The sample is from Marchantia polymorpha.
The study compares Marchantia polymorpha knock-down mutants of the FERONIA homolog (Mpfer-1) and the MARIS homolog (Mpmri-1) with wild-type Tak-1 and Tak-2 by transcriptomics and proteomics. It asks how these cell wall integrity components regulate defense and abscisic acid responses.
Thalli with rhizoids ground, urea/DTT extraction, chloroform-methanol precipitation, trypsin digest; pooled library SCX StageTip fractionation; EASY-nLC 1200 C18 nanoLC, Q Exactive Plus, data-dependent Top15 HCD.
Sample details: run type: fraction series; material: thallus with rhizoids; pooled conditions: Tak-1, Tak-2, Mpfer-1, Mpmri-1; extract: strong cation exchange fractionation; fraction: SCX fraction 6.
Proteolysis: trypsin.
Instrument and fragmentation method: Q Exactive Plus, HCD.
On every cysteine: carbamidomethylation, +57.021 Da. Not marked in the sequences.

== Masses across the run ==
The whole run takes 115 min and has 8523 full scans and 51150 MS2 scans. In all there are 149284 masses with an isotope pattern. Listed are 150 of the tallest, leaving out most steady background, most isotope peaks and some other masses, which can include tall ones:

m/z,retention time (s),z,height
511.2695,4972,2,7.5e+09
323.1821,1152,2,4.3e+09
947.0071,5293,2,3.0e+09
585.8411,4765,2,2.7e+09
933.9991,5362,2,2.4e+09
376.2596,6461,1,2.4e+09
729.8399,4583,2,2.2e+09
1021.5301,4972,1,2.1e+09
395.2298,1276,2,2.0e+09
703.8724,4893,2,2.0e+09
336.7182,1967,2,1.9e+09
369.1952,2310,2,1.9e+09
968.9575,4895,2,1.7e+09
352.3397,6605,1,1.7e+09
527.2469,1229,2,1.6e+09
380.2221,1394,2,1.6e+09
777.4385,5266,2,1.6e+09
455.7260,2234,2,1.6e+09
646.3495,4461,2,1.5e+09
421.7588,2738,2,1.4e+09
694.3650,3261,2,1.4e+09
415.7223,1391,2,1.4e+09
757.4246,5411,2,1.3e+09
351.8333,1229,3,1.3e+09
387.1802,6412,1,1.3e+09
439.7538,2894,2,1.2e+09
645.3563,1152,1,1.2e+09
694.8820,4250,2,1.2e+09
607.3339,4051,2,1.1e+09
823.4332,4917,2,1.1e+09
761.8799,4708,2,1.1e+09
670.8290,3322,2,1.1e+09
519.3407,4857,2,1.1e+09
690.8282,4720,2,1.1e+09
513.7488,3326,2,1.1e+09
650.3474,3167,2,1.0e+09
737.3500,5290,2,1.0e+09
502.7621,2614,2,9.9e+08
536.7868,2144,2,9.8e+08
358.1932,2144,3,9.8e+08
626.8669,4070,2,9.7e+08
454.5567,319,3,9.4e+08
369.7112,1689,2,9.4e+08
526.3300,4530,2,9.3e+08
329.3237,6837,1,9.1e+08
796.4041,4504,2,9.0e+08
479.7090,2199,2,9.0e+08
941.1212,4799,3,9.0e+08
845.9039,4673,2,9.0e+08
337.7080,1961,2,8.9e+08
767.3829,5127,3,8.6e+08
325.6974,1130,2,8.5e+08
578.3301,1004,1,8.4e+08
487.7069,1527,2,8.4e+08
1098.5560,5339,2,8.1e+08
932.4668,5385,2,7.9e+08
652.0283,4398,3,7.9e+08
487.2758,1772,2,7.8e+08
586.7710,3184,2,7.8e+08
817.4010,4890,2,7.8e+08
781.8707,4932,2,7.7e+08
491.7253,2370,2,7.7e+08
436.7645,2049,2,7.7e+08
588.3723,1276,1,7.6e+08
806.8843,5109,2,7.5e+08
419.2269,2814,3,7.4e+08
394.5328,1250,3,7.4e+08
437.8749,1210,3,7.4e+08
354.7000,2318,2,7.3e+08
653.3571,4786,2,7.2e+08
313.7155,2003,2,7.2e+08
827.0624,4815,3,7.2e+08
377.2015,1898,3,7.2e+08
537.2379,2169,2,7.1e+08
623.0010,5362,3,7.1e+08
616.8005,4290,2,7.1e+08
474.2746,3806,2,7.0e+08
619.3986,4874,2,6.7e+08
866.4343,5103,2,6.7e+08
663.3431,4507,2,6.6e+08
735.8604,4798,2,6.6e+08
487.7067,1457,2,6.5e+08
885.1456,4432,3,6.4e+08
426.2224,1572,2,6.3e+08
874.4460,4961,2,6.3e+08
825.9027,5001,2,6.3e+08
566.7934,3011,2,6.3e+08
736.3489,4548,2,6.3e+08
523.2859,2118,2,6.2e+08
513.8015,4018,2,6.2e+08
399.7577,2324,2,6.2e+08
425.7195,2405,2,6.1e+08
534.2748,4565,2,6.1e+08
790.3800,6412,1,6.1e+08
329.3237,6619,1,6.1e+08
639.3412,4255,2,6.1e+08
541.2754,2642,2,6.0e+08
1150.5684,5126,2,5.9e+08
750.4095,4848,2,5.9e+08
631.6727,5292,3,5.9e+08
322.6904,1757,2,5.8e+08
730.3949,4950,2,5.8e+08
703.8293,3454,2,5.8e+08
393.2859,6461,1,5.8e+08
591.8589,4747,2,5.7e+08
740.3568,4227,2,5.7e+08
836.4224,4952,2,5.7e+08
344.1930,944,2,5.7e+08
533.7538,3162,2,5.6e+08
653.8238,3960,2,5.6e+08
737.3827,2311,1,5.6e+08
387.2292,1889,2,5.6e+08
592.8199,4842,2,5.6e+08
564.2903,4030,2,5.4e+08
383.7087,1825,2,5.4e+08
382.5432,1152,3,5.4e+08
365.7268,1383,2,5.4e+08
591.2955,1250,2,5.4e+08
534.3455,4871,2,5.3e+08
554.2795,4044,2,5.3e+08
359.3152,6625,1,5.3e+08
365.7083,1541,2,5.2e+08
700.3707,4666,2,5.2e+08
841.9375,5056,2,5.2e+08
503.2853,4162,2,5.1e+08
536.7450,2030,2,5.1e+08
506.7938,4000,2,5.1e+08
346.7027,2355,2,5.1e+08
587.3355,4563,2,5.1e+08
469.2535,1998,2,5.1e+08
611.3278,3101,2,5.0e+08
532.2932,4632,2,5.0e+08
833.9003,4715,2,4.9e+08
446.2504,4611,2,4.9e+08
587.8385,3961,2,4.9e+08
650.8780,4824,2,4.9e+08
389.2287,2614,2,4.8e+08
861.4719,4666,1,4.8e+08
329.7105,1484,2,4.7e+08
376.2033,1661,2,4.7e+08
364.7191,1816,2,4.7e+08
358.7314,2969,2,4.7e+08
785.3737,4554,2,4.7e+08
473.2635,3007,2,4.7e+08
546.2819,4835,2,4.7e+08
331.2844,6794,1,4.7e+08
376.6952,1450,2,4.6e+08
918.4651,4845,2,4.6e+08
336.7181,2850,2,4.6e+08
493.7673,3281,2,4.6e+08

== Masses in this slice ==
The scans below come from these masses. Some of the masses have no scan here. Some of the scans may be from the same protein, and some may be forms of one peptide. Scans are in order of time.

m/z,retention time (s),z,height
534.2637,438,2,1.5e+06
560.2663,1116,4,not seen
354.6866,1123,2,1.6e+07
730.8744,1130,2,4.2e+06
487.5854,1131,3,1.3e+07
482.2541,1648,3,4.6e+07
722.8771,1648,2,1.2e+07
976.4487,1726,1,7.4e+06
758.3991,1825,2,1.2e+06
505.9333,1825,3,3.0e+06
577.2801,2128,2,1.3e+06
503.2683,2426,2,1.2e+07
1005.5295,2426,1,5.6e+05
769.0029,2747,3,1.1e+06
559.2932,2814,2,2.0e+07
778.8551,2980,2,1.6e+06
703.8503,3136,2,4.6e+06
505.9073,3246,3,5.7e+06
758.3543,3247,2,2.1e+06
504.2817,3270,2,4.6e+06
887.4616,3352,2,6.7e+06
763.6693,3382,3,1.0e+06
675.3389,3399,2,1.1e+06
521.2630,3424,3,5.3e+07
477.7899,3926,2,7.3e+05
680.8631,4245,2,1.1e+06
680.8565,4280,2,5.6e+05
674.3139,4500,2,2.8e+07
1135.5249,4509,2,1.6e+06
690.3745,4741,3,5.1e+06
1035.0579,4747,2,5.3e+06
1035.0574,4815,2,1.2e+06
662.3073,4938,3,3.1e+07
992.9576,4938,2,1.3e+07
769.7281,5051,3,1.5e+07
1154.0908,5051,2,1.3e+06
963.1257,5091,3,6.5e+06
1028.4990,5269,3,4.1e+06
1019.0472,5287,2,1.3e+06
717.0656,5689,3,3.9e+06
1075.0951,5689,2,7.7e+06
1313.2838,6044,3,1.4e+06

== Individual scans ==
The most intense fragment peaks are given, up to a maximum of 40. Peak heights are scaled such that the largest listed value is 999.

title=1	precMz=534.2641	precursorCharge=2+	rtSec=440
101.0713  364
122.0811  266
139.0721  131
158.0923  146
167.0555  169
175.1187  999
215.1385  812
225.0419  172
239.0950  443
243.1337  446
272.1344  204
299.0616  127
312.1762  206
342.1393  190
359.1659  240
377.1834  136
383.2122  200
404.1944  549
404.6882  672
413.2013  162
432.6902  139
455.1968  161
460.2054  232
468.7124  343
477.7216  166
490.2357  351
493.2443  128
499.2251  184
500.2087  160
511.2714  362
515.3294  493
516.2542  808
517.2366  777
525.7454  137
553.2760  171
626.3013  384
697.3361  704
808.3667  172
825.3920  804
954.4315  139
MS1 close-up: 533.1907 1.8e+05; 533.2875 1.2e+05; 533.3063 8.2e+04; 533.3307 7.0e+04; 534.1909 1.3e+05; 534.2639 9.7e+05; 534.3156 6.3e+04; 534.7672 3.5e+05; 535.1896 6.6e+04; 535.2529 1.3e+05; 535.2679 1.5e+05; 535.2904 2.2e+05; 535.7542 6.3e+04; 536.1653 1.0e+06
Fragment annotation:
mz,ion
175.1187,y1 +R
312.1762,y2 +H
383.2122,y3 +A
511.2714,y4 +Q
626.3013,y5 +D
697.3361,y6 +A
825.3920,y7 +Q
413.2013,y7++
954.4315,y8 +E
477.7216,y8++
243.1337,b2 +LE
158.0923,y1-NH3
808.3667,y7-NH3
404.1944,y7-H2O++
404.6882,y7-NH3++
468.7124,y8-H2O++
215.1385,a2
525.7454,prec-NH3++
101.0713,imm Q
First choice: LEQADQAHR, probability 0.99

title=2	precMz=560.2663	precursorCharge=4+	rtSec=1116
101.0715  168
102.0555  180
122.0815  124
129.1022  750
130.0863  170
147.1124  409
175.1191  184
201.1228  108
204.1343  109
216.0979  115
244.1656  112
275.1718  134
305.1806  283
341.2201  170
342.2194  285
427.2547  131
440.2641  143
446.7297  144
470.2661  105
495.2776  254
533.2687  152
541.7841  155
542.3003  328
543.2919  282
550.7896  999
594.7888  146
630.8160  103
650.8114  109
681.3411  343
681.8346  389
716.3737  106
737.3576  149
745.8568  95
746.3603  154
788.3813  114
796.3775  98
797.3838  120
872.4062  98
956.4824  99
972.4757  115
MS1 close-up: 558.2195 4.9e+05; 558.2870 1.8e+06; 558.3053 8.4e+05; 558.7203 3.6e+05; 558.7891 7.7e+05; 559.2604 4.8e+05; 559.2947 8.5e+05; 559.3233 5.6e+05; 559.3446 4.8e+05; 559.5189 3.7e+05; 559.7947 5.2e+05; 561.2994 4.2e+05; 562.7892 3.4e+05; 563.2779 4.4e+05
Fragment annotation: none
First choice: no reliable match

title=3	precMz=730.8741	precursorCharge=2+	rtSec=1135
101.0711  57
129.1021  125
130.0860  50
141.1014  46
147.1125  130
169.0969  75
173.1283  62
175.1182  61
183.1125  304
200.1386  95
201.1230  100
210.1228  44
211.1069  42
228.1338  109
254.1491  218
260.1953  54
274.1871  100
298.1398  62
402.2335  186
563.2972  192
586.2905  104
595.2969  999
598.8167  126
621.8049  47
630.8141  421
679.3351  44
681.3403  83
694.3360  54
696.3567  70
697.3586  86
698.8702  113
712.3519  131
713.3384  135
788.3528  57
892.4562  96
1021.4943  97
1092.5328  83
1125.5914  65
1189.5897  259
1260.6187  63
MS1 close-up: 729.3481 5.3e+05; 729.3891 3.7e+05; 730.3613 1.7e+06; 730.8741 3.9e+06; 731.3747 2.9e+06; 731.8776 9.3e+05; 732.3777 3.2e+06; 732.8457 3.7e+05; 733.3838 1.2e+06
Fragment annotation:
mz,ion
147.1125,y1 +K
402.2335,y4 +PSA
892.4562,y8
1021.4943,y9 +E
1092.5328,y10 +A
1189.5897,y11 +P
595.2969,y11++
1260.6187,y12 +A
630.8141,y12++
681.3403,y13++ +T
201.1230,b2 +VT
129.1021,y1-H2O
130.0860,y1-NH3
200.1386,y2-H2O
1125.5914,y11-CH4SO
563.2972,y11-CH4SO++
586.2905,y11-H2O++
598.8167,y12-CH4SO++
621.8049,y12-H2O++
183.1125,b2-H2O
254.1491,b3-H2O
173.1283,a2
698.8702,prec-CH4SO++
141.1014,internal AP-CO
169.0969,internal AP
298.1398,internal PAE
First choice: VTAPAETM[+15.9949]NKPSAK, probability 0.99

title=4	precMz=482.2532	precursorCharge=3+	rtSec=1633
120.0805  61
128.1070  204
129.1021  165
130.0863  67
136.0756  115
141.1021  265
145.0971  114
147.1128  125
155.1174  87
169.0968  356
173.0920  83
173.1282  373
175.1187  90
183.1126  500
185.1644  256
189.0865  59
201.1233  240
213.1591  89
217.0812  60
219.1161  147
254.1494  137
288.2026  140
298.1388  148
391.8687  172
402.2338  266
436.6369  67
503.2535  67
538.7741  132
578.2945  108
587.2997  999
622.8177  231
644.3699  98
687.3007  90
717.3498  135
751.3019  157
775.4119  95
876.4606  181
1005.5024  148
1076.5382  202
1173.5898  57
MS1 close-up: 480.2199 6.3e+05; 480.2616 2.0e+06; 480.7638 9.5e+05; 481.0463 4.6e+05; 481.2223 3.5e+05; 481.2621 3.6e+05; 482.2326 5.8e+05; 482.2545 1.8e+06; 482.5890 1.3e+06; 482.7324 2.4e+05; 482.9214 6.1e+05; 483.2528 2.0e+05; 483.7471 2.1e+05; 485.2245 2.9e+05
Against scan 3, the neutral mass is about 16.00 Da lighter. The peaks in common include that scan's b2, y1 and y4. Moved by the same mass, divided by the ion's charge: that scan's y8 to 876.4606, y9 to 1005.5024, y10 to 1076.5382, y11 to 1173.5898, y11++ to 587.2997.
Fragment annotation:
mz,ion
147.1128,y1 +K
402.2338,y4 +PSA
644.3699,y6 +NK
775.4119,y7 +M
876.4606,y8 +T
1005.5024,y9 +E
503.2535,y9++
1076.5382,y10 +A
538.7741,y10++
1173.5898,y11 +P
587.2997,y11++
391.8687,y11+++
622.8177,y12++ +A
201.1233,b2 +VT
129.1021,y1-H2O
130.0863,y1-NH3
578.2945,y11-H2O++
183.1126,b2-H2O
254.1494,b3-H2O
173.1282,a2
141.1021,internal AP-CO
145.0971,internal TA-CO
169.0968,internal AP
173.0920,internal TA
298.1388,internal PAE
First choice: VTAPAETMNKPSAK, probability 0.99

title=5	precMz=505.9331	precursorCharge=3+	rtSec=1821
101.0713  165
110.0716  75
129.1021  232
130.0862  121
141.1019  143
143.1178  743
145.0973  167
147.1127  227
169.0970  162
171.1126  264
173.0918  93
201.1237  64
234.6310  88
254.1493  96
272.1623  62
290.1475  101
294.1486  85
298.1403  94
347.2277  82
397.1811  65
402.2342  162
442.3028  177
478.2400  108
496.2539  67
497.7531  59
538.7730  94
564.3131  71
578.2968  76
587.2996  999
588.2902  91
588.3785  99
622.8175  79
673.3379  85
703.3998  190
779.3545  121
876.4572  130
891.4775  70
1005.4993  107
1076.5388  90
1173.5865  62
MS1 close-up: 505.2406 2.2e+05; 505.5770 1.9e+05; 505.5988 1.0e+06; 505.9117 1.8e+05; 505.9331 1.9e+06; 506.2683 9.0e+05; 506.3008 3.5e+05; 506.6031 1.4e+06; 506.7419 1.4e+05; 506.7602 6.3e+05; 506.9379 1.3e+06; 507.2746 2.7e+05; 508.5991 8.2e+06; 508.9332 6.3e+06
Against scan 4, this peptide measures about 71.04 Da heavier. Recurring here: that scan's y4, y8, y9, y10, y10++, y11, y11++ and y12++. Moved by the same mass: that scan's b2 to 272.1623 (b3 here).
Fragment annotation:
mz,ion
147.1127,y1 +K
402.2342,y4 +PSA
876.4572,y8
1005.4993,y9 +E
1076.5388,y10 +A
538.7730,y10++
1173.5865,y11 +P
587.2996,y11++
622.8175,y12++ +A
673.3379,y13++ +T
171.1126,b2 +AV
272.1623,b3 +T
129.1021,y1-H2O
130.0862,y1-NH3
201.1237,y2-NH3
578.2968,y11-H2O++
254.1493,b3-H2O
143.1178,a2
141.1019,internal AP-CO
145.0973,internal TA-CO
169.0970,internal AP
173.0918,internal TA
298.1403,internal PAE
First choice: AVTAPAETMNKPSAK, probability 0.99

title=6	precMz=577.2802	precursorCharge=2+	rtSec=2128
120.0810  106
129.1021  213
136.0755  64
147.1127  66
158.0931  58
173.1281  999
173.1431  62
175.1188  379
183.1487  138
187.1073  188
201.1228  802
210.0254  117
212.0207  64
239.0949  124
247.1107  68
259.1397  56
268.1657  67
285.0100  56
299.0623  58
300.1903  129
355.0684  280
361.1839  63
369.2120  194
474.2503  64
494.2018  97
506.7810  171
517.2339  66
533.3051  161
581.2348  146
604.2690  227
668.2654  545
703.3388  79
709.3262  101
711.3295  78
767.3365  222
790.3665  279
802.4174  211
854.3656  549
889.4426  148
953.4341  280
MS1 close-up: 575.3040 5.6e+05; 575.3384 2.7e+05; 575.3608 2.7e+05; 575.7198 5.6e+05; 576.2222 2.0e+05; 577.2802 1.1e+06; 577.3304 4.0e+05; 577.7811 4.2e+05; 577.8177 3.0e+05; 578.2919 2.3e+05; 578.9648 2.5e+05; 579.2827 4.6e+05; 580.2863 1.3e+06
Fragment annotation:
mz,ion
175.1188,y1 +R
494.2018,y4 +GM[+15.9949]D
581.2348,y5 +S
668.2654,y6 +S
767.3365,y7 +V
854.3656,y8 +S
953.4341,y9 +V
201.1228,b2 +SI
300.1903,b3 +V
158.0931,y1-NH3
517.2339,y5-CH4SO
604.2690,y6-CH4SO
703.3388,y7-CH4SO
790.3665,y8-CH4SO
369.2120,b4-H2O
173.1281,a2
187.1073,internal VS
First choice: SIVSVSSGM[+15.9949]DR, probability 0.99

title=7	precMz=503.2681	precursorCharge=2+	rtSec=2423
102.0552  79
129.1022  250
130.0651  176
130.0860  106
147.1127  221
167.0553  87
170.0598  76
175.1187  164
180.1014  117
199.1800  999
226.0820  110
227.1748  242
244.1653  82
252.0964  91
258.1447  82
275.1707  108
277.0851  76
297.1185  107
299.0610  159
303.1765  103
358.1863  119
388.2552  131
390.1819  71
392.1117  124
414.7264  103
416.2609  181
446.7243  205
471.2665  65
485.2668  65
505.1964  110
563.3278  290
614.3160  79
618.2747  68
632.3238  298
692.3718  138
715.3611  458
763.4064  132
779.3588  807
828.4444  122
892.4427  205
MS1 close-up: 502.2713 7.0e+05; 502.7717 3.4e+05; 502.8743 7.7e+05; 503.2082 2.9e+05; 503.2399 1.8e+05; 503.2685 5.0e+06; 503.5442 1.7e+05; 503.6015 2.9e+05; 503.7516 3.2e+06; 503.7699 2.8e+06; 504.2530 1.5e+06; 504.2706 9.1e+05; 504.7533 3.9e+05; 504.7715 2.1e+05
Fragment annotation:
mz,ion
147.1127,y1 +K
275.1707,y2 +Q
388.2552,y3 +L
632.3238,y5 +ED
779.3588,y6 +M[+15.9949]
390.1819,y6++
892.4427,y7 +L
446.7243,y7++
227.1748,b2 +LL
618.2747,b5 +M[+15.9949]ED
129.1022,y1-H2O
130.0860,y1-NH3
258.1447,y2-NH3
485.2668,y4-H2O
614.3160,y5-H2O
715.3611,y6-CH4SO
358.1863,y6-CH4SO++
828.4444,y7-CH4SO
414.7264,y7-CH4SO++
199.1800,a2
471.2665,prec-CH4SO++
277.0851,internal M[+15.9949]E
392.1117,internal M[+15.9949]ED
505.1964,internal LM[+15.9949]ED
102.0552,imm E
First choice: LLM[+15.9949]EDLQK, probability 0.99

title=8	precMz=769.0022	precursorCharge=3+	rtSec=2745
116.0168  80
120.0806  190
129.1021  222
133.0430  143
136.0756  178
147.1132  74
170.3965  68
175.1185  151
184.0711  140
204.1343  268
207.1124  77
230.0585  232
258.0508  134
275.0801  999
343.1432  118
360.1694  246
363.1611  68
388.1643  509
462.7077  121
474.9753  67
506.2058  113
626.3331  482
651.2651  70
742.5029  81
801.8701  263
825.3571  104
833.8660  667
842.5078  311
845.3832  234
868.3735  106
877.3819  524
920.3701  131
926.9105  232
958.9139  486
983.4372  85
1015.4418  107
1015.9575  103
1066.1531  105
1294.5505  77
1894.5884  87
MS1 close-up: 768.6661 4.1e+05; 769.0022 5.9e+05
Fragment annotation:
mz,ion
147.1132,y1 +K
204.1343,y2 +G
651.2651,y6
1294.5505,y12
833.8660,y16++
877.3819,y17++ +S
958.9139,y18++ +Y
1015.4418,y19++ +I
275.0801,b2 +CN
388.1643,b3 +I
129.1021,y1-H2O
801.8701,y16-CH4SO++
825.3571,y16-NH3++
845.3832,y17-CH4SO++
868.3735,y17-H2O++
926.9105,y18-CH4SO++
258.0508,b2-NH3
133.0430,a1
360.1694,a3
136.0756,imm Y
First choice: CNIYSPSSTSGIDRDM[+15.9949]ANDGK isolated at M+1, probability 0.90

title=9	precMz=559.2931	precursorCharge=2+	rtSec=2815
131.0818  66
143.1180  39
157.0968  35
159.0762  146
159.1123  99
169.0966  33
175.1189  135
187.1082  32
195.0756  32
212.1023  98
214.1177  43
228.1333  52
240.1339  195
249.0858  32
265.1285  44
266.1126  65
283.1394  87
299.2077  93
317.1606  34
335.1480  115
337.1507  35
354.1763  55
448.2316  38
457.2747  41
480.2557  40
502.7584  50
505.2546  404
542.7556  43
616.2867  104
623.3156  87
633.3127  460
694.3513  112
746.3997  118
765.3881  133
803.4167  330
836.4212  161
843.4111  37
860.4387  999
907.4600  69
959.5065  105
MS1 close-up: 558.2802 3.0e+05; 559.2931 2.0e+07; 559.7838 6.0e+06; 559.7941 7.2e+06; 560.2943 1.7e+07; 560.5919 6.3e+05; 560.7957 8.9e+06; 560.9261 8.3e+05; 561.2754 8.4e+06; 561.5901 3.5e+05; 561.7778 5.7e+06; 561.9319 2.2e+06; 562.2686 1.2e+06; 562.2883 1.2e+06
Fragment annotation:
mz,ion
175.1189,y1 +R
335.1480,y2 +C
448.2316,y3 +I
505.2546,y4 +G
633.3127,y5 +Q
317.1606,y5++
746.3997,y6 +I
803.4167,y7 +G
860.4387,y8 +G
959.5065,y9 +V
480.2557,y9++
159.0762,b2 +AS
616.2867,y5-NH3
843.4111,y8-NH3
240.1339,b3-H2O
354.1763,b5-H2O
131.0818,a2
157.0968,internal VG
159.1123,internal SV-CO
169.0966,internal SV-H2O
187.1082,internal SV
214.1177,internal VGG
228.1333,internal GGI
First choice: ASVGGIQGICR, probability 0.99

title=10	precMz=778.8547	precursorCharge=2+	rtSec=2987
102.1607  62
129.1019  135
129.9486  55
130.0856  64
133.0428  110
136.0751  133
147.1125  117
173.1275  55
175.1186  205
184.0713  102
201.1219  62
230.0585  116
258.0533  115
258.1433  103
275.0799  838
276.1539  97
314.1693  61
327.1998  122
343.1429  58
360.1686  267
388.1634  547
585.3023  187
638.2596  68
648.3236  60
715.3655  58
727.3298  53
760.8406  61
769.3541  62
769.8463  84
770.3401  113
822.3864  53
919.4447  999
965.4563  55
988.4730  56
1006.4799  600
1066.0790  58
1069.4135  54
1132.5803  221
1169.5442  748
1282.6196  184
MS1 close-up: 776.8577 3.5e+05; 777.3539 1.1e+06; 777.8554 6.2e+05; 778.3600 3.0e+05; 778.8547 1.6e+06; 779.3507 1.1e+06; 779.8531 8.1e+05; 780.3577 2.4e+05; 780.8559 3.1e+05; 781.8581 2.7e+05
Fragment annotation:
mz,ion
175.1186,y1 +R
648.3236,y6
822.3864,y8 +SS
919.4447,y9 +P
1006.4799,y10 +S
1169.5442,y11 +Y
1282.6196,y12 +I
275.0799,b2 +CN
388.1634,b3 +I
638.2596,b5 +YS
988.4730,y10-H2O
258.0533,b2-NH3
133.0428,a1
360.1686,a3
769.8463,prec-H2O++
770.3401,prec-NH3++
258.1433,internal SGI
136.0751,imm Y
First choice: CNIYSPSSTSGIDR, probability 0.99

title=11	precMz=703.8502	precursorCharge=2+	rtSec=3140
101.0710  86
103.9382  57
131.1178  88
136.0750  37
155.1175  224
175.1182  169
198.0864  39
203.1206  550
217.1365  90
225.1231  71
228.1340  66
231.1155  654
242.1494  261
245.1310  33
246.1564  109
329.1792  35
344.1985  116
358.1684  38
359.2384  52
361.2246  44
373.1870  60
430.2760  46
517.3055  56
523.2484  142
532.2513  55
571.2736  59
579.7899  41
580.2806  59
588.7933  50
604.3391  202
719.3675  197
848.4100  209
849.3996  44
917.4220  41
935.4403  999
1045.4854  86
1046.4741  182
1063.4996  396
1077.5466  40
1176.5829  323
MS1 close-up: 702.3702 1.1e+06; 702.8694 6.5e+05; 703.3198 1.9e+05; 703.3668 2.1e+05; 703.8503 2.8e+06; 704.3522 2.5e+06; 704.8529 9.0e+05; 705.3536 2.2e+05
Fragment annotation:
mz,ion
175.1182,y1 +R
246.1564,y2 +A
359.2384,y3 +L
430.2760,y4 +A
517.3055,y5 +S
604.3391,y6 +S
719.3675,y7 +D
848.4100,y8 +E
935.4403,y9 +S
1063.4996,y10 +Q
532.2513,y10++
1176.5829,y11 +L
588.7933,y11++
231.1155,b2 +VM
344.1985,b3 +L
917.4220,y9-H2O
1045.4854,y10-H2O
1046.4741,y10-NH3
523.2484,y10-H2O++
579.7899,y11-H2O++
580.2806,y11-NH3++
203.1206,a2
217.1365,internal ML-CO
242.1494,internal LQ
245.1310,internal ML
329.1792,internal LQS
373.1870,internal MLQ
101.0710,imm Q
First choice: VMLQSEDSSALAR, probability 0.99

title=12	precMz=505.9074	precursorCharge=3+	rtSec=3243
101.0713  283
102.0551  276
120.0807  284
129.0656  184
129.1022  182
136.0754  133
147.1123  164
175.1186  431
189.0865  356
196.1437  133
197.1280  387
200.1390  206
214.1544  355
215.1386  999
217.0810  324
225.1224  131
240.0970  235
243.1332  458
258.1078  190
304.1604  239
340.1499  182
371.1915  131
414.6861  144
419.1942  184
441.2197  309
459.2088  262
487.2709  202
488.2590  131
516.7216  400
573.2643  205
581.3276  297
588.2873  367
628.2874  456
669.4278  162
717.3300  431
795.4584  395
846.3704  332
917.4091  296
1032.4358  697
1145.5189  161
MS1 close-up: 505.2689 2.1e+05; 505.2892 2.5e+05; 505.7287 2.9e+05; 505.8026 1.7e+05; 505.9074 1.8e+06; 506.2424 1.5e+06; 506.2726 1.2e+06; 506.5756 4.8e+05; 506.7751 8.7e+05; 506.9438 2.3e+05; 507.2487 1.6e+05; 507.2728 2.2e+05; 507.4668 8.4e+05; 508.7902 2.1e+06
Fragment annotation:
mz,ion
175.1186,y1 +R
304.1604,y2 +E
441.2197,y3 +H
588.2873,y4 +F
717.3300,y5 +E
846.3704,y6 +E
917.4091,y7 +A
459.2088,y7++
1032.4358,y8 +D
516.7216,y8++
1145.5189,y9 +I
573.2643,y9++
243.1332,b2 +LE
371.1915,b3 +Q
414.6861,y6-H2O++
628.2874,y10-H2O++
225.1224,b2-H2O
215.1386,a2
240.0970,internal EQ-H2O
258.1078,internal EQ
101.0713,imm Q
102.0551,imm E
120.0807,imm F
First choice: LEQIDAEEFHER, probability 0.99

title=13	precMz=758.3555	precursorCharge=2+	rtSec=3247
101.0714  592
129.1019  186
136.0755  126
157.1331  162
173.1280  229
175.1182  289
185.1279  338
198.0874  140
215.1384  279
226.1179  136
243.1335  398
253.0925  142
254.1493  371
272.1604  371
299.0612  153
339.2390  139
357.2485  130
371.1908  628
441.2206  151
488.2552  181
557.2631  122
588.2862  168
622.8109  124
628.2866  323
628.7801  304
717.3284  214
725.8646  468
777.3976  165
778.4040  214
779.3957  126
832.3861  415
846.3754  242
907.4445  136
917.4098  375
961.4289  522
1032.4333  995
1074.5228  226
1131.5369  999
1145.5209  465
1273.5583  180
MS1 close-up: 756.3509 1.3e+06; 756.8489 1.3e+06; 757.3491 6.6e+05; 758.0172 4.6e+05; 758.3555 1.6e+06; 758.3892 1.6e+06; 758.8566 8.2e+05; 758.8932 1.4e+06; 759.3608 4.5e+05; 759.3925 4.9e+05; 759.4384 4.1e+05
The same neutral mass as scan 12, in a different charge state and at about the same time. Shared peaks include that scan's y1, y3, y4, y5, y6, y7, y8 and y9.
Fragment annotation:
mz,ion
175.1182,y1 +R
441.2206,y3 +HE
588.2862,y4 +F
717.3284,y5 +E
846.3754,y6 +E
917.4098,y7 +A
1032.4333,y8 +D
1145.5209,y9 +I
1273.5583,y10 +Q
243.1335,b2 +LE
371.1908,b3 +Q
628.2866,y10-H2O++
628.7801,y10-NH3++
215.1384,a2
101.0714,imm Q
First choice: LEQIDAEEFHER, probability 0.99

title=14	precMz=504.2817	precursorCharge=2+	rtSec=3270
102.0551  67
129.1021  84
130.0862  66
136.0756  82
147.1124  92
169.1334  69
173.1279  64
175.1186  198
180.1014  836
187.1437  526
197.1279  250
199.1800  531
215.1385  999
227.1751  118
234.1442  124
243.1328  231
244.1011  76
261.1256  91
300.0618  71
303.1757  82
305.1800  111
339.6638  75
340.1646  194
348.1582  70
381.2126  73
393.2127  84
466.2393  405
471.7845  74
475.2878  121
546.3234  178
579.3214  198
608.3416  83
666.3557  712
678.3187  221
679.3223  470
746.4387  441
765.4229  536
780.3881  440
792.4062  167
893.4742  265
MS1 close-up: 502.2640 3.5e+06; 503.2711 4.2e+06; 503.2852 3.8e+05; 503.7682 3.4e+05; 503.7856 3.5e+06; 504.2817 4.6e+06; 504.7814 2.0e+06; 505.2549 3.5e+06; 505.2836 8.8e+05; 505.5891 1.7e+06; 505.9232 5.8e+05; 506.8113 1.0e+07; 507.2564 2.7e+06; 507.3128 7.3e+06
Fragment annotation:
mz,ion
175.1186,y1 +R
303.1757,y2 +Q
466.2393,y3 +Y
579.3214,y4 +L
666.3557,y5 +S
765.4229,y6 +V
243.1328,b2 +EI
102.0551,a1
215.1385,a2
136.0756,imm Y
First choice: EIVSLYQR, probability 0.95

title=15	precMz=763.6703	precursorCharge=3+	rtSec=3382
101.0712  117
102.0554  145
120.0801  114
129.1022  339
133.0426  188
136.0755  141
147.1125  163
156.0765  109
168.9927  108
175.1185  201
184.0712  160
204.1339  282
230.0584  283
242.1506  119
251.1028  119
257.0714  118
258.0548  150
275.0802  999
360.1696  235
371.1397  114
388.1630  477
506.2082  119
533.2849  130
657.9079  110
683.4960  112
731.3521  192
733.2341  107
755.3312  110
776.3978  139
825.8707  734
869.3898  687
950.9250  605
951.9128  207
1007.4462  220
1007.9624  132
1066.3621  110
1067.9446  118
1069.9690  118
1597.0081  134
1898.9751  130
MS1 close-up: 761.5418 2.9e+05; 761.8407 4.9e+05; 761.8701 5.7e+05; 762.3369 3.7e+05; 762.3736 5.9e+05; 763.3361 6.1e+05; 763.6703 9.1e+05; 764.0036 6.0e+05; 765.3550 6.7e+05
Fragment annotation:
mz,ion
147.1125,y1 +K
204.1339,y2 +G
825.8707,y16++
869.3898,y17++ +S
950.9250,y18++ +Y
275.0802,b2 +CN
388.1630,b3 +I
129.1022,y1-H2O
257.0714,b2-H2O
258.0548,b2-NH3
371.1397,b3-NH3
133.0426,a1
360.1696,a3
251.1028,internal YS
136.0755,imm Y
First choice: CNIYSPSSTSGIDRDMANDGK isolated at M+1, probability 0.90

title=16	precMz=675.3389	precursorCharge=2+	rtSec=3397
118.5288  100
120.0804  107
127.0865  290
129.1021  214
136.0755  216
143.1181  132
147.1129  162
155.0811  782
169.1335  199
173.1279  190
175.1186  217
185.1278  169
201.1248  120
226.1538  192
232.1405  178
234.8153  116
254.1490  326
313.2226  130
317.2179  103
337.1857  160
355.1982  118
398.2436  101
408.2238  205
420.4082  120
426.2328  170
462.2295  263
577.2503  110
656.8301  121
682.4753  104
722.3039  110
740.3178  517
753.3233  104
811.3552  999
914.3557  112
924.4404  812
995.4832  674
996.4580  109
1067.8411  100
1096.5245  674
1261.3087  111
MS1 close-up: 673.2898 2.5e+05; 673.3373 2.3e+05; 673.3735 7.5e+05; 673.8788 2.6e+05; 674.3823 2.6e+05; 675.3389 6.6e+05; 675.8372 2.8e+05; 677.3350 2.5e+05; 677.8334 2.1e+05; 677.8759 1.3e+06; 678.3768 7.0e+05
Fragment annotation:
mz,ion
175.1186,y1 +R
232.1405,y2 +G
462.2295,y4 +TE
577.2503,y5 +D
740.3178,y6 +Y
811.3552,y7 +A
924.4404,y8 +I
995.4832,y9 +A
1096.5245,y10 +T
155.0811,b2 +GP
254.1490,b3 +V
355.1982,b4 +T
426.2328,b5 +A
722.3039,y6-H2O
337.1857,b4-H2O
408.2238,b5-H2O
127.0865,a2
226.1538,a3
173.1279,internal VT-CO
185.1278,internal AI
201.1248,internal VT
136.0755,imm Y
First choice: GPVTAIAYDTEGR, probability 0.99

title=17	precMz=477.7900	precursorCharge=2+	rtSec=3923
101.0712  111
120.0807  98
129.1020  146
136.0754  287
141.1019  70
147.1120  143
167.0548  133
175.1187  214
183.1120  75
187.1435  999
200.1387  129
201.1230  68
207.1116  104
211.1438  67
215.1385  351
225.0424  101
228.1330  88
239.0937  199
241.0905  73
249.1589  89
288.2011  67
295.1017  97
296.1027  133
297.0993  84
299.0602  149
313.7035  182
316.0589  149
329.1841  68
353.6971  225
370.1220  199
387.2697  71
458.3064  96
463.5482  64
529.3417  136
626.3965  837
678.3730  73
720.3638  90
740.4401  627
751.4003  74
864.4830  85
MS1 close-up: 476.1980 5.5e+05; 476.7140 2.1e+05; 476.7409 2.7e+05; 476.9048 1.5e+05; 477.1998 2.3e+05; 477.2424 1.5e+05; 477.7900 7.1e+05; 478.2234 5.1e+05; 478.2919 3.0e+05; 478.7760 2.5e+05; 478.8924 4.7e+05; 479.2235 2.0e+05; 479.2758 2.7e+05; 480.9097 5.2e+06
Fragment annotation:
mz,ion
175.1187,y1 +R
288.2011,y2 +L
387.2697,y3 +V
458.3064,y4 +A
529.3417,y5 +A
626.3965,y6 +P
313.7035,y6++
740.4401,y7 +N
215.1385,b2 +TL
329.1841,b3 +N
187.1435,a2
200.1387,internal LN-CO
228.1330,internal LN
First choice: TLNPAAVLR, probability 0.99

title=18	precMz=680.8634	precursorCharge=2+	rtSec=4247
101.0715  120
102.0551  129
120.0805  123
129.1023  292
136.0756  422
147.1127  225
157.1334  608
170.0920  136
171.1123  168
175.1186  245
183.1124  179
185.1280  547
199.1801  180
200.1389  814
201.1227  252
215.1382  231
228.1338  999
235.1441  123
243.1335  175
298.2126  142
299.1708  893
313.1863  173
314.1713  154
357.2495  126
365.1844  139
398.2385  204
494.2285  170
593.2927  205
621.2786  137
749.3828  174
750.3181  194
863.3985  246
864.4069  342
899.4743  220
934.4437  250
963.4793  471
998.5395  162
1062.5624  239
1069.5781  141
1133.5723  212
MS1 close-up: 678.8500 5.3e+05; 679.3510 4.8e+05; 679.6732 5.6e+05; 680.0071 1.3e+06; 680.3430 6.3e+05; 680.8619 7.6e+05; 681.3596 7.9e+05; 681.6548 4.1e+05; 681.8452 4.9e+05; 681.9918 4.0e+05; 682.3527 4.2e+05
Fragment annotation:
mz,ion
147.1127,y1 +K
365.1844,y3 +AM[+15.9949]
494.2285,y4 +E
593.2927,y5 +V
749.3828,y7 +GV
864.4069,y8 +D
963.4793,y9 +V
1133.5723,y11 +AV
228.1338,b2 +NL
299.1708,b3 +A
398.2385,b4 +V
129.1023,y1-H2O
200.1389,a2
157.1334,internal LA-CO
171.1123,internal AV
185.1280,internal LA
314.1713,internal VVD
102.0551,imm E
First choice: NLAVVDGVVEAM[+15.9949]K, probability 0.99

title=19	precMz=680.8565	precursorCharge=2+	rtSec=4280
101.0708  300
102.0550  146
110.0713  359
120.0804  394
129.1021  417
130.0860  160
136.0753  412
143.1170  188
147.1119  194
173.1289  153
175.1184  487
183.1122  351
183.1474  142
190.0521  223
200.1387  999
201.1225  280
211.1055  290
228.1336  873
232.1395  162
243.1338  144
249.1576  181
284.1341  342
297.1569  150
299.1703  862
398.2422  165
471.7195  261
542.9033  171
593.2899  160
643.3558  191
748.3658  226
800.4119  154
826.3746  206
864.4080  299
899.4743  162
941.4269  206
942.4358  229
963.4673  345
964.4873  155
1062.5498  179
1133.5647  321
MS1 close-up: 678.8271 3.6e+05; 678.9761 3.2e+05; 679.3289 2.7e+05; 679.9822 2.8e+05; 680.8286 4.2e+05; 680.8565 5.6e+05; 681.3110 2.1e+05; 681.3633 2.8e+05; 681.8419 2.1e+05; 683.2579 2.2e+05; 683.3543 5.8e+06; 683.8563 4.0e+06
The same precursor as scan 18. Shared peaks include that scan's b2, b3, b4, y1, y5, y8, y9 and y11.
Fragment annotation:
mz,ion
147.1119,y1 +K
593.2899,y5
864.4080,y8 +DGV
963.4673,y9 +V
1062.5498,y10 +V
1133.5647,y11 +A
228.1336,b2 +NL
299.1703,b3 +A
398.2422,b4 +V
129.1021,y1-H2O
130.0860,y1-NH3
800.4119,y8-CH4SO
899.4743,y9-CH4SO
211.1055,b2-NH3
200.1387,a2
102.0550,imm E
First choice: NLAVVDGVVEAM[+15.9949]K, probability 0.90

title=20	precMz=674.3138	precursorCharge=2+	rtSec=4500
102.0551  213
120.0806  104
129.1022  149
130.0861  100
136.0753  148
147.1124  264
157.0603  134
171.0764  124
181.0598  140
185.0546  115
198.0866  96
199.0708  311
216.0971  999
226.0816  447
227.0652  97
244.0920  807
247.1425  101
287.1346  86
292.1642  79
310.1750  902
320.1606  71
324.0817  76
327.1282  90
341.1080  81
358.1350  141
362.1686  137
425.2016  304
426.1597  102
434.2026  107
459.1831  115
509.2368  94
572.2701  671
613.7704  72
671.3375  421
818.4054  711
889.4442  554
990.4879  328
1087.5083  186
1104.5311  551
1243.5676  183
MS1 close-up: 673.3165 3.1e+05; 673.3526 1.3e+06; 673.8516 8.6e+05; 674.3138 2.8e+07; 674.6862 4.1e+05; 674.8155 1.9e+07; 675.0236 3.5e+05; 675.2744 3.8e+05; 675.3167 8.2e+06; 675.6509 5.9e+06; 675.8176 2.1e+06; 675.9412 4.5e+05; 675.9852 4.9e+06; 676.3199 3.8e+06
Fragment annotation:
mz,ion
147.1124,y1 +K
310.1750,y2 +Y
425.2016,y3 +D
572.2701,y4 +F
671.3375,y5 +V
818.4054,y6 +F
889.4442,y7 +A
990.4879,y8 +T
1104.5311,y9 +N
244.0920,b2 +NE
358.1350,b3 +N
459.1831,b4 +T
129.1022,y1-H2O
130.0861,y1-NH3
292.1642,y2-H2O
1087.5083,y9-NH3
226.0816,b2-H2O
227.0652,b2-NH3
341.1080,b3-NH3
216.0971,a2
247.1425,internal FV
287.1346,internal NTA
320.1606,internal TAF
362.1686,internal VFD
434.2026,internal NTAF
509.2368,internal FVFD
102.0551,imm E
120.0806,imm F
136.0753,imm Y
First choice: NENTAFVFDYK, probability 0.99

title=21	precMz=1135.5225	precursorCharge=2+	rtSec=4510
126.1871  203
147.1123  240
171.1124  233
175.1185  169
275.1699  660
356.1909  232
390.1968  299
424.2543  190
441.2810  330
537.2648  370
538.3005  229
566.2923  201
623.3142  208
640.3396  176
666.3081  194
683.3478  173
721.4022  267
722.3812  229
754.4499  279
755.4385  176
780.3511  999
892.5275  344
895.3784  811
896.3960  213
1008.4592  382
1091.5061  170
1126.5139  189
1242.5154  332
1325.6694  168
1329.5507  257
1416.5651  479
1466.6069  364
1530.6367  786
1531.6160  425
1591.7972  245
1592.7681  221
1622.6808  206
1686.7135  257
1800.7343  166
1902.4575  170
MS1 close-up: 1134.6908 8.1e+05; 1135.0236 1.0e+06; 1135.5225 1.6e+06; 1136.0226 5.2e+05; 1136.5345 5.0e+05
Fragment annotation:
mz,ion
147.1123,y1 +K
275.1699,y3 +GA
390.1968,y4 +D
537.2648,y5 +F
666.3081,y6 +E
780.3511,y8 +GG
895.3784,y9 +D
1008.4592,y10 +I
1242.5154,y12 +SM[+15.9949]
1329.5507,y13 +S
1530.6367,y15 +NS
1686.7135,y17 +GV
171.1124,b2 +GL
356.1909,b5 +AGG
640.3396,b8 +LNG
566.2923,b7-NH3
623.3142,b8-NH3
721.4022,b9-H2O
722.3812,b9-NH3
1126.5139,prec-NH3++
First choice: GLAGGLNGVNSSSM[+15.9949]IDGGEFDGAK isolated at M+1, probability 0.98

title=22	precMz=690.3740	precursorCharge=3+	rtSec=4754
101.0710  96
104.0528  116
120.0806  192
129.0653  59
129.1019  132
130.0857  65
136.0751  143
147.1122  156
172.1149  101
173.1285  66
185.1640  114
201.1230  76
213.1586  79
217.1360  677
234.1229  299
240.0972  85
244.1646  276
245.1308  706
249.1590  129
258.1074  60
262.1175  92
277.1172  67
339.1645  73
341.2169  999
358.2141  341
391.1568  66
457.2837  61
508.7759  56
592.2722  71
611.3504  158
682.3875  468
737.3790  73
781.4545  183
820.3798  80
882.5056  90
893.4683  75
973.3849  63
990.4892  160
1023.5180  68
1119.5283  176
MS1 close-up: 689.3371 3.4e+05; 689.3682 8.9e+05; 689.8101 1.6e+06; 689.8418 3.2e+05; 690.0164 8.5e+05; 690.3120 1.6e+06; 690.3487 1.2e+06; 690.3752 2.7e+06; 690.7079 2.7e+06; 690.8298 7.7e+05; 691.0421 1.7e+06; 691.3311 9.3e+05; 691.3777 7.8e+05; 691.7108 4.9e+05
Fragment annotation:
mz,ion
147.1122,y1 +K
244.1646,y2 +P
341.2169,y3 +P
611.3504,y6 +GNV
682.3875,y7 +A
781.4545,y8 +V
882.5056,y9 +T
245.1308,b2 +MI
358.2141,b3 +I
457.2837,b4 +V
129.1019,y1-H2O
130.0857,y1-NH3
217.1360,a2
101.0710,internal AG-CO
129.0653,internal AG
173.1285,internal SI-CO
185.1640,internal IV-CO
201.1230,internal SI
213.1586,internal IV
104.0528,imm M
First choice: MIIVGSITGNSNTVAGNVPPK, probability 0.99
Probably co-isolated: NFEGLDLGQMEK (2+, m/z 690.83): b2 262.1175, b3 391.1568, y5 592.2722, y7 820.3798, y9 990.4892, y10 1119.5283

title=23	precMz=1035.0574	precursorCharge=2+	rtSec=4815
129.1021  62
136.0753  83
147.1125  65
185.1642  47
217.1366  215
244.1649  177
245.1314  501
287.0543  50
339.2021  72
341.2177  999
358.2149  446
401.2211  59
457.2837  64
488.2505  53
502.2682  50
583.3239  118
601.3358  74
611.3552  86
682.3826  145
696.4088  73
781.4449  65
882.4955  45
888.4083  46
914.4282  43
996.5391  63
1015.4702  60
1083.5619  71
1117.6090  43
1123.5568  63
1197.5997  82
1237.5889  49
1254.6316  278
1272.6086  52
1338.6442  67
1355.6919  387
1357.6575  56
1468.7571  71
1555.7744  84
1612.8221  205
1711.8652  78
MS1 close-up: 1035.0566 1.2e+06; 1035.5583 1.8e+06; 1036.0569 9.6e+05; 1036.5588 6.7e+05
The same neutral mass as scan 22, in a different charge state. The peaks in common include scan 22's b4, y1, y2, y3, y6, y7, y8 and y9.
Fragment annotation:
mz,ion
147.1125,y1 +K
244.1649,y2 +P
341.2177,y3 +P
611.3552,y6 +GNV
682.3826,y7 +A
781.4449,y8 +V
882.4955,y9 +T
996.5391,y10 +N
1083.5619,y11 +S
1197.5997,y12 +N
1254.6316,y13 +G
1355.6919,y14 +T
1468.7571,y15 +I
1612.8221,y17 +GS
1711.8652,y18 +V
245.1314,b2 +MI
358.2149,b3 +I
457.2837,b4 +V
601.3358,b6 +GS
129.1021,y1-H2O
1338.6442,y14-NH3
583.3239,b6-H2O
696.4088,b7-H2O
217.1366,a2
First choice: MIIVGSITGNSNTVAGNVPPK, probability 0.99

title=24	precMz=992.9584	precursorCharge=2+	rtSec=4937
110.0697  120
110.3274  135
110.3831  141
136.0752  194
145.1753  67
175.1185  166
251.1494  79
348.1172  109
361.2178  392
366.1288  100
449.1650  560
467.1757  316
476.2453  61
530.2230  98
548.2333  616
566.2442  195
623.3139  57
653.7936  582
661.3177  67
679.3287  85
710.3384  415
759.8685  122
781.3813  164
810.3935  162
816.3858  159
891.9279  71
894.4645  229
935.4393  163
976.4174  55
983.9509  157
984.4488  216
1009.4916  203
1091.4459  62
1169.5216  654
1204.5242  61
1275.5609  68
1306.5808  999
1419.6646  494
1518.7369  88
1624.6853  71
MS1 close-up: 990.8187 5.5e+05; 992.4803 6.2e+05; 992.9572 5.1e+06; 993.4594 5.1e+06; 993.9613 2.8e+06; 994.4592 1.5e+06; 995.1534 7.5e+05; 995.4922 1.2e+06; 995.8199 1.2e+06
Fragment annotation:
mz,ion
175.1185,y1 +R
361.2178,y3 +SV
476.2453,y4 +D
623.3139,y5 +F
710.3384,y6 +S
781.3813,y7 +A
894.4645,y8 +L
1009.4916,y9 +D
1169.5216,y10 +C
1306.5808,y11 +H
653.7936,y11++
1419.6646,y12 +I
1518.7369,y13 +V
759.8685,y13++
810.3935,y14++ +T
891.9279,y15++ +Y
935.4393,y16++ +S
366.1288,b3 +DSY
467.1757,b4 +T
566.2442,b5 +V
679.3287,b6 +I
816.3858,b7 +H
976.4174,b8 +C
1091.4459,b9 +D
1204.5242,b10 +L
1275.5609,b11 +A
1624.6853,b14 +SFD
348.1172,b3-H2O
449.1650,b4-H2O
548.2333,b5-H2O
661.3177,b6-H2O
983.9509,prec-H2O++
984.4488,prec-NH3++
251.1494,internal IH
110.0697,imm H
136.0752,imm Y
First choice: DSYTVIHCDLASFDSVR, probability 0.99

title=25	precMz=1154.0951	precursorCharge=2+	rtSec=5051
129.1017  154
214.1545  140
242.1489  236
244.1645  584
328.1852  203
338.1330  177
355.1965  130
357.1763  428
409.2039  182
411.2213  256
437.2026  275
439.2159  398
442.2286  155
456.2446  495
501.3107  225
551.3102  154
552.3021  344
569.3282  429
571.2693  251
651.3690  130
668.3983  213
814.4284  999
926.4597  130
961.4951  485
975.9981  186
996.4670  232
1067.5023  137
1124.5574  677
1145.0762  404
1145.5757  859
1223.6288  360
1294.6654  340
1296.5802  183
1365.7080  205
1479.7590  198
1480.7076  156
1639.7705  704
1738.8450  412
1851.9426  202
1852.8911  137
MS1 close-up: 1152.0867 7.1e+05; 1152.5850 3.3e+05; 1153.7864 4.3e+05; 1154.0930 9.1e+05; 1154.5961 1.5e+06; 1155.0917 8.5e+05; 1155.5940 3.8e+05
Fragment annotation:
mz,ion
244.1645,y2 +PK
501.3107,y4 +KE
814.4284,y7 +PTD
961.4951,y8 +F
1124.5574,y9 +Y
1223.6288,y10 +V
1294.6654,y11 +A
1365.7080,y12 +A
1479.7590,y13 +N
1639.7705,y14 +C
1738.8450,y15 +V
1851.9426,y16 +L
926.4597,y16++
975.9981,y17++ +V
242.1489,b2 +QL
357.1763,b3 +D
456.2446,b4 +V
569.3282,b5 +L
668.3983,b6 +V
129.1017,y1-H2O
355.1965,y3-H2O
439.2159,b4-NH3
551.3102,b5-H2O
552.3021,b5-NH3
651.3690,b6-NH3
996.4670,b9-NH3
1067.5023,b10-NH3
214.1545,a2
1145.0762,prec-H2O++
1145.5757,prec-NH3++
328.1852,internal LDV
442.2286,internal PTDK
571.2693,internal PTDKE
First choice: QLDVLVCNAAVYFPTDKEPK, probability 0.90

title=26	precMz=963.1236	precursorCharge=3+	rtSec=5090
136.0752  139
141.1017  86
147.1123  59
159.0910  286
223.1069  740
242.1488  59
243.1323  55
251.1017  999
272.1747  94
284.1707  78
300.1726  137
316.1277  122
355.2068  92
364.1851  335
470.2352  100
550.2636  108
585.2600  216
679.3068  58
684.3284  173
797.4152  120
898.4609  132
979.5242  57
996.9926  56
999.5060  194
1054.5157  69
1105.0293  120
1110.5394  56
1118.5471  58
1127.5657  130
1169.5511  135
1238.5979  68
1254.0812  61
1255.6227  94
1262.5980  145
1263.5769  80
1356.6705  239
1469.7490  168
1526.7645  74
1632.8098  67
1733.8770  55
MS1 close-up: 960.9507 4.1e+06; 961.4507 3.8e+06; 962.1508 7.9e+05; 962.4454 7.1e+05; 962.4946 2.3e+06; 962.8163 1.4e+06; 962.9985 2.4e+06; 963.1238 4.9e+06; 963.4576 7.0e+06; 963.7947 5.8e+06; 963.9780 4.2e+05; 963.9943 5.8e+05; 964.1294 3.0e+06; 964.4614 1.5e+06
Fragment annotation:
mz,ion
147.1123,y1 +K
284.1707,y2 +H
355.2068,y3 +A
470.2352,y4 +D
585.2600,y5 +D
684.3284,y6 +V
797.4152,y7 +L
898.4609,y8 +T
999.5060,y9 +T
1127.5657,y10 +Q
1255.6227,y11 +Q
1356.6705,y12 +T
1469.7490,y13 +L
1632.8098,y14 +Y
1733.8770,y15 +T
996.9926,y18++ +AST
1054.5157,y19++ +D
1105.0293,y20++ +T
1169.5511,y21++ +E
1262.5980,y22++ +W
251.1017,b2 +SY
364.1851,b3 +I
550.2636,b4 +W
679.3068,b5 +E
1110.5394,y10-NH3
1238.5979,y11-NH3
1254.0812,y22-NH3++
223.1069,a2
316.1277,internal WE
136.0752,imm Y
159.0910,imm W
First choice: SYIWETDASTTYLTQQTTLVDDAHK, probability 0.99

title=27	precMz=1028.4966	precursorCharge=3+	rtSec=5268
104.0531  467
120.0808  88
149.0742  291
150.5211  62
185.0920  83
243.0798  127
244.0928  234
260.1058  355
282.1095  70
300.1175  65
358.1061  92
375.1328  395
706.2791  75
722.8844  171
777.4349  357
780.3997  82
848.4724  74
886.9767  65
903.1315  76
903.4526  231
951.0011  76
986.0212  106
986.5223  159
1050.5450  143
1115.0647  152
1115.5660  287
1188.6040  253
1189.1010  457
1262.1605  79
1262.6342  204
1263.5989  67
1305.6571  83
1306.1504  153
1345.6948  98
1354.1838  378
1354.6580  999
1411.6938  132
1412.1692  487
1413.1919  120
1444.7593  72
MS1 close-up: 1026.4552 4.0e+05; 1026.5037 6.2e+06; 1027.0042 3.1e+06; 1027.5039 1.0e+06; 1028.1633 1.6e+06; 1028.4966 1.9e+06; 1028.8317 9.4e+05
Fragment annotation:
mz,ion
848.4724,y8
1345.6948,y12
1444.7593,y13 +V
722.8844,y13++
780.3997,y14++ +D
986.0212,y18++
1050.5450,y19++ +E
1115.0647,y20++ +E
1188.6040,y21++ +F
1305.6571,y23++ +SF
1354.1838,y24++ +P
1411.6938,y25++ +D
260.1058,b2 +MQ
375.1328,b3 +D
706.2791,b6 +PSF
243.0798,b2-NH3
358.1061,b3-NH3
185.0920,internal PS
244.0928,internal QD
282.1095,internal DPS-H2O
300.1175,internal DPS
104.0531,imm M
120.0808,imm F
986.5223,y18++ isotope
1115.5660,y20++ isotope
1189.1010,y21++ isotope
1306.1504,y23++ isotope
First choice: MQDPSFFEEAQLVDVREPDEISTASIK isolated at M+2, probability 0.90

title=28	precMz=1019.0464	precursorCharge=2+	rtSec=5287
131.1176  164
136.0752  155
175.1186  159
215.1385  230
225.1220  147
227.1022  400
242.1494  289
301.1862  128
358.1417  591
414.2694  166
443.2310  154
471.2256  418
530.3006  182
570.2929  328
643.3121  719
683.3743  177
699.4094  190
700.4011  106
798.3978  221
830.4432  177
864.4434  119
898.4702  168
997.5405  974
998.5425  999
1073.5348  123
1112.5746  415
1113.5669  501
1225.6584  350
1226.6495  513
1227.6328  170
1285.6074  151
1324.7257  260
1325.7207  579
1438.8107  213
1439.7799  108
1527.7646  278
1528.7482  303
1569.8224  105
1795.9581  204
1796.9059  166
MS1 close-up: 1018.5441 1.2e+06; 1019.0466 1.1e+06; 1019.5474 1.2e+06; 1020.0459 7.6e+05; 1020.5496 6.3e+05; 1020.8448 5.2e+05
Fragment annotation:
mz,ion
175.1186,y1 +R
530.3006,y5
997.5405,y9
1112.5746,y10 +D
1225.6584,y11 +L
1324.7257,y12 +V
242.1494,b2 +LQ
225.1220,b2-NH3
358.1417,internal PEM
471.2256,internal PEMI
570.2929,internal PEMIV
683.3743,internal PEMIVL
998.5425,y9 isotope
1325.7207,y12 isotope
First choice: LQPEMIVLDPEQIGAVQR isolated at M+1, probability 0.90

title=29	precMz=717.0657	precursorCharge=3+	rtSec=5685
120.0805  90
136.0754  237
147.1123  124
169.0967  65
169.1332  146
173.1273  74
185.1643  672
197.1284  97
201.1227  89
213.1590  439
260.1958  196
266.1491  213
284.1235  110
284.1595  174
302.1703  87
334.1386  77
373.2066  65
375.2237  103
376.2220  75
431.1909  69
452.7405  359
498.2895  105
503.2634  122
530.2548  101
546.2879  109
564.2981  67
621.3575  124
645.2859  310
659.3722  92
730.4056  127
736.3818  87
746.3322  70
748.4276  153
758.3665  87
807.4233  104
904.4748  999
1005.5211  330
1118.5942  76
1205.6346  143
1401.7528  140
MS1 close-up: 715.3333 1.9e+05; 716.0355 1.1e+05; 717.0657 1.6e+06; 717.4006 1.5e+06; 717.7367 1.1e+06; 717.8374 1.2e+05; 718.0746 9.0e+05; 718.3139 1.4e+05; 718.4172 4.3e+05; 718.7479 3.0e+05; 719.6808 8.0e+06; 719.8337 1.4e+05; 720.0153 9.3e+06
Fragment annotation:
mz,ion
147.1123,y1 +K
260.1958,y2 +I
375.2237,y3 +D
621.3575,y5 +FV
736.3818,y6 +D
807.4233,y7 +A
904.4748,y8 +P
452.7405,y8++
1005.5211,y9 +T
503.2634,y9++
1118.5942,y10 +I
1205.6346,y11 +S
1401.7528,y13 +PV
213.1590,b2 +IV
376.2220,b3 +Y
564.2981,b5 +ST
748.4276,b7 +IA
546.2879,b5-H2O
659.3722,b6-H2O
730.4056,b7-H2O
185.1643,a2
169.0967,internal AP
169.1332,internal PV-CO
173.1273,internal SI-CO
197.1284,internal PV
201.1227,internal SI
266.1491,internal PVS-H2O
284.1235,internal PAD
284.1595,internal PVS
302.1703,internal STI
334.1386,internal ADF
373.2066,internal STIA
431.1909,internal PADF
498.2895,internal PVSIT
530.2548,internal PADFV
645.2859,internal PADFVD
120.0805,imm F
136.0754,imm Y
First choice: IVYSTIAPVSITPADFVDIK, probability 0.99

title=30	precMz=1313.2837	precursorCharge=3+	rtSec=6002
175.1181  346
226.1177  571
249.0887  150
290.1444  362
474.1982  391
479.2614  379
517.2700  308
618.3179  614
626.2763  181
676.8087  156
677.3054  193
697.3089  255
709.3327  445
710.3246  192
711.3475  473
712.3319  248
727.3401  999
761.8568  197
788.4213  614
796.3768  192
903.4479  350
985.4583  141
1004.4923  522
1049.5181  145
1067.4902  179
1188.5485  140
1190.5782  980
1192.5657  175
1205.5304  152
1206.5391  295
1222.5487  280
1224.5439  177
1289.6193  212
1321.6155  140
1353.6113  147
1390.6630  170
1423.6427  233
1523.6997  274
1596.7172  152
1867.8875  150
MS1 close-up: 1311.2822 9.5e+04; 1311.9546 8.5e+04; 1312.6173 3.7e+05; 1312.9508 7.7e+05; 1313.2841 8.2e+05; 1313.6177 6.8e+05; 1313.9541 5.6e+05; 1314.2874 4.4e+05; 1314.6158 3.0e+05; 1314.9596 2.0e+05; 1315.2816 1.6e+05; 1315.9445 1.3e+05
Fragment annotation: none
First choice: not identified

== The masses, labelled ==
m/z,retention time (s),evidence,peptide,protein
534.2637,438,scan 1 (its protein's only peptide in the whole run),LEQADQAHR,PROP1-like PPR domain-containing protein (A0A176W7J2) (rests on one peptide)
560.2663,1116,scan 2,not assigned,-
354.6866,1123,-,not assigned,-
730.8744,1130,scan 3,VTAPAETM[+15.9949]NKPSAK,NADPH-protochlorophyllide oxidoreductase (A0A176W842)
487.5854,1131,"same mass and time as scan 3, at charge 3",VTAPAETM[+15.9949]NKPSAK,NADPH-protochlorophyllide oxidoreductase (A0A176W842)
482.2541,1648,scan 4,VTAPAETMNKPSAK,NADPH-protochlorophyllide oxidoreductase (A0A176W842)
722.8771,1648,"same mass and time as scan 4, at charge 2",VTAPAETMNKPSAK,NADPH-protochlorophyllide oxidoreductase (A0A176W842)
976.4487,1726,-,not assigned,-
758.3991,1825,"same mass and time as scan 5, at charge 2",AVTAPAETMNKPSAK,NADPH-protochlorophyllide oxidoreductase (A0A176W842)
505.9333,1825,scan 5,AVTAPAETMNKPSAK,NADPH-protochlorophyllide oxidoreductase (A0A176W842)
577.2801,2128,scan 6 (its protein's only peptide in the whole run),SIVSVSSGM[+15.9949]DR,Uncharacterized protein (A0A176WCL3) (rests on one peptide)
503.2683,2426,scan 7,LLM[+15.9949]EDLQK,NADPH-protochlorophyllide oxidoreductase (A0A176W842)
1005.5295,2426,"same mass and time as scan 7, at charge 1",LLM[+15.9949]EDLQK,NADPH-protochlorophyllide oxidoreductase (A0A176W842)
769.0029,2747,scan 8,CNIYSPSSTSGIDRDM[+15.9949]ANDGK isolated at M+1,glycerophosphodiester phosphodiesterase (A0A176WEJ8)
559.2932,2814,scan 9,ASVGGIQGICR,glycerophosphodiester phosphodiesterase (A0A176WEJ8)
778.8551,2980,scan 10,CNIYSPSSTSGIDR,glycerophosphodiester phosphodiesterase (A0A176WEJ8)
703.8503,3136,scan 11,VMLQSEDSSALAR,glycerophosphodiester phosphodiesterase (A0A176WEJ8)
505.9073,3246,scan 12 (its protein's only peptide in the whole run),LEQIDAEEFHER,Peptidylprolyl isomerase (A0A176WLW1) (rests on one peptide)
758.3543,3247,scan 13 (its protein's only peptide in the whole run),LEQIDAEEFHER,Peptidylprolyl isomerase (A0A176WLW1) (rests on one peptide)
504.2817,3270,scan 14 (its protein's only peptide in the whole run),EIVSLYQR,EF-hand domain-containing protein (A0A176VNH8) (rests on one peptide)
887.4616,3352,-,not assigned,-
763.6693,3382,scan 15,CNIYSPSSTSGIDRDMANDGK isolated at M+1,glycerophosphodiester phosphodiesterase (A0A176WEJ8)
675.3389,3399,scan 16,GPVTAIAYDTEGR,BING4 C-terminal domain-containing protein (A0A176WDN7)
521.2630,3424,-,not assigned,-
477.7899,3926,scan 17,TLNPAAVLR,BING4 C-terminal domain-containing protein (A0A176WDN7)
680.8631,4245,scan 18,NLAVVDGVVEAM[+15.9949]K,glycerophosphodiester phosphodiesterase (A0A176WEJ8)
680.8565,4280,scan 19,NLAVVDGVVEAM[+15.9949]K,glycerophosphodiester phosphodiesterase (A0A176WEJ8)
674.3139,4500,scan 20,NENTAFVFDYK,glycerophosphodiester phosphodiesterase (A0A176WEJ8)
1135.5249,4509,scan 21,GLAGGLNGVNSSSM[+15.9949]IDGGEFDGAK isolated at M+1,NADPH-protochlorophyllide oxidoreductase (A0A176W842)
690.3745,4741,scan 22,MIIVGSITGNSNTVAGNVPPK,NADPH-protochlorophyllide oxidoreductase (A0A176W842)
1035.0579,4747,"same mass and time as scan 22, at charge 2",MIIVGSITGNSNTVAGNVPPK,NADPH-protochlorophyllide oxidoreductase (A0A176W842)
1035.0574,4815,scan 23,MIIVGSITGNSNTVAGNVPPK,NADPH-protochlorophyllide oxidoreductase (A0A176W842)
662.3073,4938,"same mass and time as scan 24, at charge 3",DSYTVIHCDLASFDSVR,NADPH-protochlorophyllide oxidoreductase (A0A176W842)
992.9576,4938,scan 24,DSYTVIHCDLASFDSVR,NADPH-protochlorophyllide oxidoreductase (A0A176W842)
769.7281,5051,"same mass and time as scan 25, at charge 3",QLDVLVCNAAVYFPTDKEPK,NADPH-protochlorophyllide oxidoreductase (A0A176W842)
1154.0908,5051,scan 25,QLDVLVCNAAVYFPTDKEPK,NADPH-protochlorophyllide oxidoreductase (A0A176W842)
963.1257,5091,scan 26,SYIWETDASTTYLTQQTTLVDDAHK,glycerophosphodiester phosphodiesterase (A0A176WEJ8)
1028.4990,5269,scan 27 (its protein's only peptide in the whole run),MQDPSFFEEAQLVDVREPDEISTASIK isolated at M+2,Peptidylprolyl isomerase (A0A176WLW1) (rests on one peptide)
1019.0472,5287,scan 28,LQPEMIVLDPEQIGAVQR isolated at M+1,BING4 C-terminal domain-containing protein (A0A176WDN7)
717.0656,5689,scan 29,IVYSTIAPVSITPADFVDIK,glycerophosphodiester phosphodiesterase (A0A176WEJ8)
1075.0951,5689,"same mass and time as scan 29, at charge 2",IVYSTIAPVSITPADFVDIK,glycerophosphodiester phosphodiesterase (A0A176WEJ8)
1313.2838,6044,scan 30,not assigned,-

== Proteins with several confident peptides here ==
- Scans 3, 4, 5, 7, 21, 22, 23, 24 and 25: 7 peptides of NADPH-protochlorophyllide oxidoreductase (AXG93_3825s1070, A0A176W842). These scans cover residues 70-84, 139-155, 167-186, 209-216, 224-244 and 252-275 of its 402 residues.
- Scans 8, 9, 10, 11, 15, 18, 19, 20, 26 and 29: 8 peptides of glycerophosphodiester phosphodiesterase (AXG93_537s1030, A0A176WEJ8). These scans cover residues 202-212, 389-413, 584-604, 639-651, 662-674, 688-707 and 754-764 of its 887 residues.
- Scans 12, 13 and 27: 2 peptides of Peptidylprolyl isomerase (AXG93_2852s1140, A0A176WLW1). These scans cover residues 208-246 of its 319 residues.
- Scans 16, 17 and 28: 3 peptides of BING4 C-terminal domain-containing protein (AXG93_1502s1240, A0A176WDN7). These scans cover residues 31-39, 291-303 and 438-455 of its 544 residues.